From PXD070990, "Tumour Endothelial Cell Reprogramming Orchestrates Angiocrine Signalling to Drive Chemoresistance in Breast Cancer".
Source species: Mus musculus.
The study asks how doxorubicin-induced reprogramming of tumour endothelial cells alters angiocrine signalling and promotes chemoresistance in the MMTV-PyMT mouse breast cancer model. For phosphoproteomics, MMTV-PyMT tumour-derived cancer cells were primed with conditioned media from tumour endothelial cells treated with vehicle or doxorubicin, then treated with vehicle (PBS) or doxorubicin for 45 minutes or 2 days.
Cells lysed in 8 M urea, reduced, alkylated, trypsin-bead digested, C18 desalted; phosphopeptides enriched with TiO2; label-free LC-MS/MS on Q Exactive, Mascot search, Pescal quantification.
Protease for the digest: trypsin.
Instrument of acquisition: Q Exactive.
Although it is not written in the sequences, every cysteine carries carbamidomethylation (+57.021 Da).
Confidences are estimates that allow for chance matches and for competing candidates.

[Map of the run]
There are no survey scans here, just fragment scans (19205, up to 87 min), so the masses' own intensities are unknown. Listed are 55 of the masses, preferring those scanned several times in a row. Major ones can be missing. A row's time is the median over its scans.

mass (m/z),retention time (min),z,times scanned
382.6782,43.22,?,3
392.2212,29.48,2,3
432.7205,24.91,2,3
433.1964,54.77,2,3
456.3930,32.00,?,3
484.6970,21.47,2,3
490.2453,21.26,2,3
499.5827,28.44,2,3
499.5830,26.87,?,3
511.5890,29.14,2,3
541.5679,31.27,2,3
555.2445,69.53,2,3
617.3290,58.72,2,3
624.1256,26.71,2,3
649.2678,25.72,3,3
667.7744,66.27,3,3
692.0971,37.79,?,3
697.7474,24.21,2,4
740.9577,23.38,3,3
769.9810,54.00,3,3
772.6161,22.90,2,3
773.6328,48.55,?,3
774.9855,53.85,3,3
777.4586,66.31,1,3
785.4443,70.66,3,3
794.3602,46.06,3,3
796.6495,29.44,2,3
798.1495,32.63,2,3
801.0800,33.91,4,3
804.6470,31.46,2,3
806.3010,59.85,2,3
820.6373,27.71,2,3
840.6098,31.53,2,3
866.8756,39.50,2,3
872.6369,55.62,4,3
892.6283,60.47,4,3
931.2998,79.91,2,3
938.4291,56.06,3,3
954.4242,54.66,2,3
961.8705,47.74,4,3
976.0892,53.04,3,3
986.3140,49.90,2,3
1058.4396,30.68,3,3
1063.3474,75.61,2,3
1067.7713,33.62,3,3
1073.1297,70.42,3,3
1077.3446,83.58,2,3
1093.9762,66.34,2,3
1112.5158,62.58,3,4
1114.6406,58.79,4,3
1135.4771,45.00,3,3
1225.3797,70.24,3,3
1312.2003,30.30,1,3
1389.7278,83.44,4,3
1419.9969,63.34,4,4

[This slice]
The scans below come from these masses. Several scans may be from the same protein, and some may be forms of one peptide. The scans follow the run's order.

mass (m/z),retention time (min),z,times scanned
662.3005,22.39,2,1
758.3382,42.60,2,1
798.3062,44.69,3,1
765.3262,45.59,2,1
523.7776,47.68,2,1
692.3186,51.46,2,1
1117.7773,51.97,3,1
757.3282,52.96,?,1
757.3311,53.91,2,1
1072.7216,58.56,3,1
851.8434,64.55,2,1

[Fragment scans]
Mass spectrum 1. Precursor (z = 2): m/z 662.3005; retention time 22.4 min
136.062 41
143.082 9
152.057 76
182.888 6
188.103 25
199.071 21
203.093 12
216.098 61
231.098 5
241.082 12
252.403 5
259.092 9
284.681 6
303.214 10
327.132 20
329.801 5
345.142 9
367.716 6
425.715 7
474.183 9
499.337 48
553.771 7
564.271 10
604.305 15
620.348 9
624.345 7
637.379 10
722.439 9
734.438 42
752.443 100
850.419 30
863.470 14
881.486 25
Match: NTEEPSS[+79.9663]PVRK, high, 90% or NTEEPS[+79.9663]SPVRK, very low, 5%
Protein: Zinc finger CCCH domain-containing protein 13 (Zc3h13, E9Q784)
What each peak is (top candidate):
136.062 41 (unknown)
143.082 9 (unknown)
152.057 76 (unknown)
182.888 6 (unknown)
188.103 25 (a2)
199.071 21 (b2-NH3)
203.093 12 (unknown)
216.098 61 (b2)
231.098 5 (internal TE)
241.082 12 (internal EE-H2O)
252.403 5 (unknown)
259.092 9 (internal EE)
284.681 6 (y5-H3PO4 2+)
303.214 10 (y2)
327.132 20 (b3-H2O)
329.801 5 (unknown)
345.142 9 (b3)
367.716 6 (unknown)
425.715 7 (y7 2+)
474.183 9 (b4)
499.337 48 (y4)
553.771 7 (unknown)
564.271 10 (unknown)
604.305 15 (unknown)
620.348 9 (unknown)
624.345 7 (unknown)
637.379 10 (unknown)
722.439 9 (unknown)
734.438 42 (unknown)
752.443 100 (y7-H3PO4)
850.419 30 (y7)
863.470 14 (unknown)
881.486 25 (y8-H3PO4)

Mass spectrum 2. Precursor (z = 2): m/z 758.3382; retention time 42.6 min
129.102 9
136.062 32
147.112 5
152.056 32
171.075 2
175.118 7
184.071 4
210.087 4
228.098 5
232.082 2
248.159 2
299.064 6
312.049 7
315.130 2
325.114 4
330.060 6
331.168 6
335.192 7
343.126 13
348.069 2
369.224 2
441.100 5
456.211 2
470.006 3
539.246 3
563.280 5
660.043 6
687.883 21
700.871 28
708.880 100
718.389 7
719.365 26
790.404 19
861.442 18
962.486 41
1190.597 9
Match: S[+79.9663]TGDITAAGVTEASR, moderate, 70% or ST[+79.9663]GDITAAGVTEASR, very low, 30%
Protein: Tight junction protein 2 (Tjp2, Q9Z0U1)
What each peak is (top candidate):
129.102 9 (unknown)
136.062 32 (unknown)
147.112 5 (unknown)
152.056 32 (unknown)
171.075 2 (b2-H3PO4)
175.118 7 (y1)
184.071 4 (unknown)
210.087 4 (unknown)
228.098 5 (b3-H3PO4)
232.082 2 (unknown)
248.159 2 (unknown)
299.064 6 (unknown)
312.049 7 (unknown)
315.130 2 (unknown)
325.114 4 (unknown)
330.060 6 (unknown)
331.168 6 (unknown)
335.192 7 (unknown)
343.126 13 (b4-H3PO4)
348.069 2 (unknown)
369.224 2 (unknown)
441.100 5 (b4)
456.211 2 (b5-H3PO4)
470.006 3 (unknown)
539.246 3 (unknown)
563.280 5 (y5)
660.043 6 (unknown)
687.883 21 (unknown)
700.871 28 (unknown)
708.880 100 (unknown)
718.389 7 (unknown)
719.365 26 (y7)
790.404 19 (y8)
861.442 18 (y9)
962.486 41 (y10)
1190.597 9 (y12)

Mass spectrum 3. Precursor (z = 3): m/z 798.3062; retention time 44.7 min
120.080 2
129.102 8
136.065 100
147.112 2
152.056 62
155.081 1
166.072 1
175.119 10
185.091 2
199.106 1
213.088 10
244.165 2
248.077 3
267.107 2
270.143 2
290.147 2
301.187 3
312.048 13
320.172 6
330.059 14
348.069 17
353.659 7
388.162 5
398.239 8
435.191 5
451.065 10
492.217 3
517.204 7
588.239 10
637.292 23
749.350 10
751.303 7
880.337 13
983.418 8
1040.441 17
Match: SYHEAYEPDYGGGYS[+79.9663]PSYDR, very high, 99%
Protein: Tight junction protein 2 (Tjp2, Q9Z0U1)
What each peak is:
120.080 2 (unknown)
129.102 8 (unknown)
136.065 100 (unknown)
147.112 2 (unknown)
152.056 62 (unknown)
155.081 1 (unknown)
166.072 1 (unknown)
175.119 10 (y1)
185.091 2 (unknown)
199.106 1 (unknown)
213.088 10 (unknown)
244.165 2 (unknown)
248.077 3 (unknown)
267.107 2 (unknown)
270.143 2 (unknown)
290.147 2 (y2)
301.187 3 (unknown)
312.048 13 (unknown)
320.172 6 (unknown)
330.059 14 (unknown)
348.069 17 (unknown)
353.659 7 (y6-H3PO4 2+)
388.162 5 (b3)
398.239 8 (unknown)
435.191 5 (unknown)
451.065 10 (unknown)
492.217 3 (y9-H3PO4 2+)
517.204 7 (b4)
588.239 10 (b5)
637.292 23 (y5)
749.350 10 (unknown)
751.303 7 (b6)
880.337 13 (b7)
983.418 8 (y9-H3PO4)
1040.441 17 (y10-H3PO4)

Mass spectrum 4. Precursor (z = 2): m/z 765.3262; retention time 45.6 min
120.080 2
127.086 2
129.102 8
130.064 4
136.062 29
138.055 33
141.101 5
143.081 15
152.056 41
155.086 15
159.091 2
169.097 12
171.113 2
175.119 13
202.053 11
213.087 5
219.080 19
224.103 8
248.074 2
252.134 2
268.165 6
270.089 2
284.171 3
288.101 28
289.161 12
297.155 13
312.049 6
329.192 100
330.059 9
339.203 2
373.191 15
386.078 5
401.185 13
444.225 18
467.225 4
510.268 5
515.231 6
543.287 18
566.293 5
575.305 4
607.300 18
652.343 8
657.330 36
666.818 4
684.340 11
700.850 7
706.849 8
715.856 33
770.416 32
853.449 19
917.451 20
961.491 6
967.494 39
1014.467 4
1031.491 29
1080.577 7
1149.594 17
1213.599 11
Match: AM[+15.9949]S[+79.9663]LNM[+15.9949]LNVDGPR, very high, 99%
Protein: Kinesin light chain 3 (Klc3, Q91W40)
What each peak is:
120.080 2 (unknown)
127.086 2 (unknown)
129.102 8 (unknown)
130.064 4 (unknown)
136.062 29 (unknown)
138.055 33 (unknown)
141.101 5 (unknown)
143.081 15 (unknown)
152.056 41 (unknown)
155.086 15 (unknown)
159.091 2 (unknown)
169.097 12 (unknown)
171.113 2 (unknown)
175.119 13 (y1)
202.053 11 (unknown)
213.087 5 (unknown)
219.080 19 (b2)
224.103 8 (unknown)
248.074 2 (unknown)
252.134 2 (unknown)
268.165 6 (unknown)
270.089 2 (unknown)
284.171 3 (unknown)
288.101 28 (b3-H3PO4)
289.161 12 (unknown)
297.155 13 (unknown)
312.049 6 (unknown)
329.192 100 (y3)
330.059 9 (unknown)
339.203 2 (unknown)
373.191 15 (unknown)
386.078 5 (b3)
401.185 13 (b4-H3PO4)
444.225 18 (unknown)
467.225 4 (unknown)
510.268 5 (unknown)
515.231 6 (b5-H3PO4)
543.287 18 (y5)
566.293 5 (unknown)
575.305 4 (unknown)
607.300 18 (y11-H3PO4 2+)
652.343 8 (unknown)
657.330 36 (y6)
666.818 4 (unknown)
684.340 11 (unknown)
700.850 7 (unknown)
706.849 8 (unknown)
715.856 33 (unknown)
770.416 32 (y7)
853.449 19 (y8-CH4SO)
917.451 20 (y8)
961.491 6 (unknown)
967.494 39 (y9-CH4SO)
1014.467 4 (y9-NH3)
1031.491 29 (y9)
1080.577 7 (y10-CH4SO)
1149.594 17 (unknown)
1213.599 11 (y11-H3PO4)

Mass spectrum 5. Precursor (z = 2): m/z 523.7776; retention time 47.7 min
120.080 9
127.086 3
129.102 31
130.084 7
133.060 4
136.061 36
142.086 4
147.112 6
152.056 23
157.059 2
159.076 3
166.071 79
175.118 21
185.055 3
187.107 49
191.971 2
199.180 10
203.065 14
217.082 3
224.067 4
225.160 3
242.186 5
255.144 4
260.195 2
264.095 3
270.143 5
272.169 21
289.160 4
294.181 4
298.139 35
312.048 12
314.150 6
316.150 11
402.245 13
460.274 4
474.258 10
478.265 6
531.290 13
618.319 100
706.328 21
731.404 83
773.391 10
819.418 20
Match: DSIISEINR, very high, 99%
Protein: EMILIN-1 (Emilin1, Q99K41)
What each peak is:
120.080 9 (unknown)
127.086 3 (unknown)
129.102 31 (unknown)
130.084 7 (unknown)
133.060 4 (unknown)
136.061 36 (unknown)
142.086 4 (unknown)
147.112 6 (unknown)
152.056 23 (unknown)
157.059 2 (unknown)
159.076 3 (unknown)
166.071 79 (unknown)
175.118 21 (y1)
185.055 3 (b2-H2O)
187.107 49 (unknown)
191.971 2 (unknown)
199.180 10 (unknown)
203.065 14 (b2)
217.082 3 (internal SE)
224.067 4 (unknown)
225.160 3 (unknown)
242.186 5 (unknown)
255.144 4 (unknown)
260.195 2 (unknown)
264.095 3 (unknown)
270.143 5 (unknown)
272.169 21 (unknown)
289.160 4 (y2)
294.181 4 (unknown)
298.139 35 (b3-H2O)
312.048 12 (unknown)
314.150 6 (unknown)
316.150 11 (b3)
402.245 13 (y3)
460.274 4 (unknown)
474.258 10 (unknown)
478.265 6 (unknown)
531.290 13 (y4)
618.319 100 (y5)
706.328 21 (unknown)
731.404 83 (y6)
773.391 10 (unknown)
819.418 20 (unknown)

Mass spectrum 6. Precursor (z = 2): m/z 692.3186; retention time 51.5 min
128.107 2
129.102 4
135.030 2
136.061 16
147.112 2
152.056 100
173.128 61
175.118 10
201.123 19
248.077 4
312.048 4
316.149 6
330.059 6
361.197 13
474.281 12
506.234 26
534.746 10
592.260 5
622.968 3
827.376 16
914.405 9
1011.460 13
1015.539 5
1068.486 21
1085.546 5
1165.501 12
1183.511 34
Match: SLDGKDAVHS[+79.9663]FK, high, 90%
Protein: Phosphatidic acid-preferring phospholipase A1 variant 2 (Ddhd1, Q2XP45)
What each peak is:
128.107 2 (unknown)
129.102 4 (y1-H2O)
135.030 2 (unknown)
136.061 16 (unknown)
147.112 2 (y1)
152.056 100 (unknown)
173.128 61 (a2)
175.118 10 (unknown)
201.123 19 (b2)
248.077 4 (unknown)
312.048 4 (unknown)
316.149 6 (b3)
330.059 6 (unknown)
361.197 13 (unknown)
474.281 12 (unknown)
506.234 26 (y8 2+)
534.746 10 (y9 2+)
592.260 5 (y10 2+)
622.968 3 (unknown)
827.376 16 (unknown)
914.405 9 (unknown)
1011.460 13 (y8)
1015.539 5 (unknown)
1068.486 21 (y9)
1085.546 5 (unknown)
1165.501 12 (y10-H2O)
1183.511 34 (y10)

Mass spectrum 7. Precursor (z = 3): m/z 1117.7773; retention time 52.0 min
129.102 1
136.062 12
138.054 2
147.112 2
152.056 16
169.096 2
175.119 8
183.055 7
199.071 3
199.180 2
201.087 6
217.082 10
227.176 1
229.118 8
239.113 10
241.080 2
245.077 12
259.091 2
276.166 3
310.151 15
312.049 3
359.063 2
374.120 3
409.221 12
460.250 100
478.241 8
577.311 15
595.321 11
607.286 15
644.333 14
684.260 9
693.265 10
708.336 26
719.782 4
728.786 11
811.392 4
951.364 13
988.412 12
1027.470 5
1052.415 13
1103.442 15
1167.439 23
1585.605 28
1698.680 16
Match: THAVSVSETDDY[+79.9663]AEIIDEEDTY[+79.9663]TM[+15.9949]PSTR, high, 90%
Protein: Focal adhesion kinase 1 (Ptk2, P34152)
What each peak is:
129.102 1 (unknown)
136.062 12 (unknown)
138.054 2 (unknown)
147.112 2 (unknown)
152.056 16 (unknown)
169.096 2 (unknown)
175.119 8 (y1)
183.055 7 (unknown)
199.071 3 (internal SE-H2O)
199.180 2 (internal II-CO)
201.087 6 (internal AE)
217.082 10 (internal SE)
227.176 1 (internal II)
229.118 8 (internal ID)
239.113 10 (b2)
241.080 2 (internal EE-H2O)
245.077 12 (internal DE)
259.091 2 (internal EE)
276.166 3 (y2)
310.151 15 (b3)
312.049 3 (unknown)
359.063 2 (internal DY[+79.9663])
374.120 3 (internal DEE)
409.221 12 (b4)
460.250 100 (y4)
478.241 8 (b5-H2O)
577.311 15 (b6-H2O)
595.321 11 (b6)
607.286 15 (y5)
644.333 14 (y6-CH4SO)
684.260 9 (b12-H2O 2+)
693.265 10 (b12 2+)
708.336 26 (y6)
719.782 4 (b13-H2O 2+)
728.786 11 (b13 2+)
811.392 4 (b8)
951.364 13 (y7)
988.412 12 (y8-CH4SO)
1027.470 5 (b10)
1052.415 13 (y8)
1103.442 15 (y9-CH4SO)
1167.439 23 (y9)
1585.605 28 (b14)
1698.680 16 (b15)

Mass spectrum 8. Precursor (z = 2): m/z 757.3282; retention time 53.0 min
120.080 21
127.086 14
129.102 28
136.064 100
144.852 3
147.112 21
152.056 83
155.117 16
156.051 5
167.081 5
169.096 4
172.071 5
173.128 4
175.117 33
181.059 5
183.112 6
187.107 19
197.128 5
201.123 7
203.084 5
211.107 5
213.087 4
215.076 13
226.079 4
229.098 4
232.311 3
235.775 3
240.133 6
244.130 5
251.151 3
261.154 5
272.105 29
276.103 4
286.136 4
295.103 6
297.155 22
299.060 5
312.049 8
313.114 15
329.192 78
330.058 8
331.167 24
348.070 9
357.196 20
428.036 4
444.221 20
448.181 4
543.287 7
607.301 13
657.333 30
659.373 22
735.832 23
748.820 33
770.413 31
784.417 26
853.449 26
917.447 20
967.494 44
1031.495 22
Against scan 4, the neutral mass is about 16.00 Da lighter. The peaks in common include that scan's y1, y3, y5, y6, y7, y8 and y9. Shifted by that mass: that scan's b2 to 203.084.
Match: AMS[+79.9663]LNM[+15.9949]LNVDGPR, very high, 99%
Protein: Kinesin light chain 3 (Klc3, Q91W40)
What each peak is:
120.080 21 (unknown)
127.086 14 (unknown)
129.102 28 (unknown)
136.064 100 (unknown)
144.852 3 (unknown)
147.112 21 (unknown)
152.056 83 (unknown)
155.117 16 (unknown)
156.051 5 (unknown)
167.081 5 (unknown)
169.096 4 (unknown)
172.071 5 (unknown)
173.128 4 (unknown)
175.117 33 (y1)
181.059 5 (unknown)
183.112 6 (unknown)
187.107 19 (unknown)
197.128 5 (unknown)
201.123 7 (unknown)
203.084 5 (b2)
211.107 5 (unknown)
213.087 4 (unknown)
215.076 13 (unknown)
226.079 4 (unknown)
229.098 4 (unknown)
232.311 3 (unknown)
235.775 3 (unknown)
240.133 6 (unknown)
244.130 5 (unknown)
251.151 3 (unknown)
261.154 5 (unknown)
272.105 29 (b3-H3PO4)
276.103 4 (unknown)
286.136 4 (unknown)
295.103 6 (unknown)
297.155 22 (unknown)
299.060 5 (unknown)
312.049 8 (unknown)
313.114 15 (unknown)
329.192 78 (y3)
330.058 8 (unknown)
331.167 24 (unknown)
348.070 9 (unknown)
357.196 20 (unknown)
428.036 4 (unknown)
444.221 20 (y4)
448.181 4 (unknown)
543.287 7 (y5)
607.301 13 (y11-H3PO4 2+)
657.333 30 (y6)
659.373 22 (unknown)
735.832 23 (unknown)
748.820 33 (precursor-NH3 2+)
770.413 31 (y7)
784.417 26 (unknown)
853.449 26 (y8-CH4SO)
917.447 20 (y8)
967.494 44 (y9-CH4SO)
1031.495 22 (y9)

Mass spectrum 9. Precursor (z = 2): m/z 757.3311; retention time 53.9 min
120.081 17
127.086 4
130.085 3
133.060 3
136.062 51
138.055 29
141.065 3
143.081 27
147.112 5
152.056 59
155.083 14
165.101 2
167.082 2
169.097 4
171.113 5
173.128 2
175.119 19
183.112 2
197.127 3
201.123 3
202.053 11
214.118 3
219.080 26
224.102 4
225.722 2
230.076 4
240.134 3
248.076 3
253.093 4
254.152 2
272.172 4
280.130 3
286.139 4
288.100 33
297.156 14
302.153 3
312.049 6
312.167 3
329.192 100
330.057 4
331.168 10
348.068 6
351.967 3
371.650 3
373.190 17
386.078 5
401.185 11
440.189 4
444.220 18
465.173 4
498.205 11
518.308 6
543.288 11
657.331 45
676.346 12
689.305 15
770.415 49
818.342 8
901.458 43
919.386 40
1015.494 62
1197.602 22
The same precursor as scan 8. A modification may sit on another residue here, which would move the fragments between the two sites. Recurring here: scan 8's y1, y3, y4, y5, y6 and y7.
Match: AM[+15.9949]S[+79.9663]LNMLNVDGPR, very high, 99%
Protein: Kinesin light chain 3 (Klc3, Q91W40)
What each peak is:
120.081 17 (unknown)
127.086 4 (unknown)
130.085 3 (unknown)
133.060 3 (unknown)
136.062 51 (unknown)
138.055 29 (unknown)
141.065 3 (unknown)
143.081 27 (unknown)
147.112 5 (unknown)
152.056 59 (unknown)
155.083 14 (b2-CH4SO)
165.101 2 (unknown)
167.082 2 (unknown)
169.097 4 (unknown)
171.113 5 (unknown)
173.128 2 (unknown)
175.119 19 (y1)
183.112 2 (unknown)
197.127 3 (unknown)
201.123 3 (unknown)
202.053 11 (unknown)
214.118 3 (internal NV)
219.080 26 (b2)
224.102 4 (unknown)
225.722 2 (unknown)
230.076 4 (unknown)
240.134 3 (unknown)
248.076 3 (unknown)
253.093 4 (unknown)
254.152 2 (unknown)
272.172 4 (y2)
280.130 3 (unknown)
286.139 4 (unknown)
288.100 33 (b3-H3PO4)
297.156 14 (unknown)
302.153 3 (unknown)
312.049 6 (unknown)
312.167 3 (y3-NH3)
329.192 100 (y3)
330.057 4 (unknown)
331.168 10 (unknown)
348.068 6 (unknown)
351.967 3 (unknown)
371.650 3 (unknown)
373.190 17 (unknown)
386.078 5 (b3)
401.185 11 (b4-H3PO4)
440.189 4 (unknown)
444.220 18 (y4)
465.173 4 (unknown)
498.205 11 (unknown)
518.308 6 (unknown)
543.288 11 (y5)
657.331 45 (y6)
676.346 12 (unknown)
689.305 15 (unknown)
770.415 49 (y7)
818.342 8 (unknown)
901.458 43 (y8)
919.386 40 (unknown)
1015.494 62 (y9)
1197.602 22 (y11-H3PO4)

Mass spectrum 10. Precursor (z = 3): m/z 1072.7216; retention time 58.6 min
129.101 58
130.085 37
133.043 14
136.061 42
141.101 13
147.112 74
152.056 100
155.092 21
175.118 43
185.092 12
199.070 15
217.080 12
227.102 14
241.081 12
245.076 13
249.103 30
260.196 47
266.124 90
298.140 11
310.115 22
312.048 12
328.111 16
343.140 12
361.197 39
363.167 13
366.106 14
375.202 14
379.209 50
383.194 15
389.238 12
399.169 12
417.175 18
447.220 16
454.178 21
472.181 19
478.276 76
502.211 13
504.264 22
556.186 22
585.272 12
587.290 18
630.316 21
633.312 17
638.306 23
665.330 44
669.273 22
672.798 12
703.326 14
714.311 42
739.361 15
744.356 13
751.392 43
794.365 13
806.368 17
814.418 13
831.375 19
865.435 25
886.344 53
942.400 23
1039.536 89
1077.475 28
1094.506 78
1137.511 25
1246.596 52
Match: HQIVCINNDLS[+79.9663]EEES[+79.9663]DDES[+79.9663]EEDEIK, high, 95%
Protein: Nucleoplasmin-3 (Npm3, Q9CPP0)
What each peak is:
129.101 58 (y1-H2O)
130.085 37 (y1-NH3)
133.043 14 (immonium C(cam))
136.061 42 (unknown)
141.101 13 (unknown)
147.112 74 (y1)
152.056 100 (unknown)
155.092 21 (unknown)
175.118 43 (unknown)
185.092 12 (unknown)
199.070 15 (unknown)
217.080 12 (unknown)
227.102 14 (unknown)
241.081 12 (unknown)
245.076 13 (unknown)
249.103 30 (unknown)
260.196 47 (y2)
266.124 90 (b2)
298.140 11 (unknown)
310.115 22 (unknown)
312.048 12 (unknown)
328.111 16 (unknown)
343.140 12 (unknown)
361.197 39 (b3-H2O)
363.167 13 (unknown)
366.106 14 (unknown)
375.202 14 (unknown)
379.209 50 (b3)
383.194 15 (unknown)
389.238 12 (y3)
399.169 12 (unknown)
417.175 18 (unknown)
447.220 16 (unknown)
454.178 21 (unknown)
472.181 19 (unknown)
478.276 76 (b4)
502.211 13 (unknown)
504.264 22 (y4)
556.186 22 (unknown)
585.272 12 (unknown)
587.290 18 (unknown)
630.316 21 (unknown)
633.312 17 (y5)
638.306 23 (b5)
665.330 44 (unknown)
669.273 22 (unknown)
672.798 12 (unknown)
703.326 14 (b12-H3PO4 2+)
714.311 42 (unknown)
739.361 15 (unknown)
744.356 13 (unknown)
751.392 43 (b6)
794.365 13 (unknown)
806.368 17 (unknown)
814.418 13 (unknown)
831.375 19 (y7-H3PO4)
865.435 25 (b7)
886.344 53 (unknown)
942.400 23 (unknown)
1039.536 89 (unknown)
1077.475 28 (b9-NH3)
1094.506 78 (b9)
1137.511 25 (unknown)
1246.596 52 (unknown)

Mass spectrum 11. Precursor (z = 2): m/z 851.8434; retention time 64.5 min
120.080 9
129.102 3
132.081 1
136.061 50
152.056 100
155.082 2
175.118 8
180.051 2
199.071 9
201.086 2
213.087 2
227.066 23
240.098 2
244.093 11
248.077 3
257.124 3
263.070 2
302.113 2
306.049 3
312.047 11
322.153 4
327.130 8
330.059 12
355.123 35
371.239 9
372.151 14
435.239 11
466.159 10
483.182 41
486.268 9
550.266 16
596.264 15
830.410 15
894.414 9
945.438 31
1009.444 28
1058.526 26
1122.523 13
Match: [+42.0106]-S[+79.9663]DQQLDCALDLM[+15.9949]R, very high, 99%
Protein: F-actin-capping protein subunit beta (Capzb, P47757)
What each peak is:
120.080 9 (unknown)
129.102 3 (unknown)
132.081 1 (unknown)
136.061 50 (unknown)
152.056 100 (unknown)
155.082 2 (unknown)
175.118 8 (y1)
180.051 2 (unknown)
199.071 9 (unknown)
201.086 2 (unknown)
213.087 2 (unknown)
227.066 23 (b2-H3PO4)
240.098 2 (unknown)
244.093 11 (unknown)
248.077 3 (unknown)
257.124 3 (unknown)
263.070 2 (unknown)
302.113 2 (unknown)
306.049 3 (unknown)
312.047 11 (unknown)
322.153 4 (y2)
327.130 8 (unknown)
330.059 12 (unknown)
355.123 35 (b3-H3PO4)
371.239 9 (y3-CH4SO)
372.151 14 (internal DQQ)
435.239 11 (y3)
466.159 10 (unknown)
483.182 41 (b4-H3PO4)
486.268 9 (y4-CH4SO)
550.266 16 (y4)
596.264 15 (b5-H3PO4)
830.410 15 (y7-CH4SO)
894.414 9 (y7)
945.438 31 (y8-CH4SO)
1009.444 28 (y8)
1058.526 26 (y9-CH4SO)
1122.523 13 (y9)

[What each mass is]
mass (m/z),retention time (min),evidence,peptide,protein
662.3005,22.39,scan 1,NTEEPSS[+79.9663]PVRK (site uncertain),Zc3h13
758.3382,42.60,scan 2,S[+79.9663]TGDITAAGVTEASR (site uncertain),Tjp2
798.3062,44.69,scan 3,SYHEAYEPDYGGGYS[+79.9663]PSYDR,Tjp2
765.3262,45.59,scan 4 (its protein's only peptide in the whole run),AM[+15.9949]S[+79.9663]LNM[+15.9949]LNVDGPR,Klc3 (rests on one peptide)
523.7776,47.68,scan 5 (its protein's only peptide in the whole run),DSIISEINR,Emilin1 (rests on one peptide)
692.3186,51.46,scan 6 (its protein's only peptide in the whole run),SLDGKDAVHS[+79.9663]FK,Ddhd1 (rests on one peptide)
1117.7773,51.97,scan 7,THAVSVSETDDY[+79.9663]AEIIDEEDTY[+79.9663]TM[+15.9949]PSTR,Ptk2
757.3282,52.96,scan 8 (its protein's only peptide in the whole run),AMS[+79.9663]LNM[+15.9949]LNVDGPR,Klc3 (rests on one peptide)
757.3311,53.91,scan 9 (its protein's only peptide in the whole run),AM[+15.9949]S[+79.9663]LNMLNVDGPR,Klc3 (rests on one peptide)
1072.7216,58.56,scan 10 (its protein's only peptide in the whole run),HQIVCINNDLS[+79.9663]EEES[+79.9663]DDES[+79.9663]EEDEIK,Npm3 (rests on one peptide)
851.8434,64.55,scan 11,[+42.0106]-S[+79.9663]DQQLDCALDLM[+15.9949]R,Capzb

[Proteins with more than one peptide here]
- Scans 2 and 3: 2 peptides of Tight junction protein 2 (Tjp2, Q9Z0U1). These scans cover residues 225-244 and 441-455 of its 1167 residues.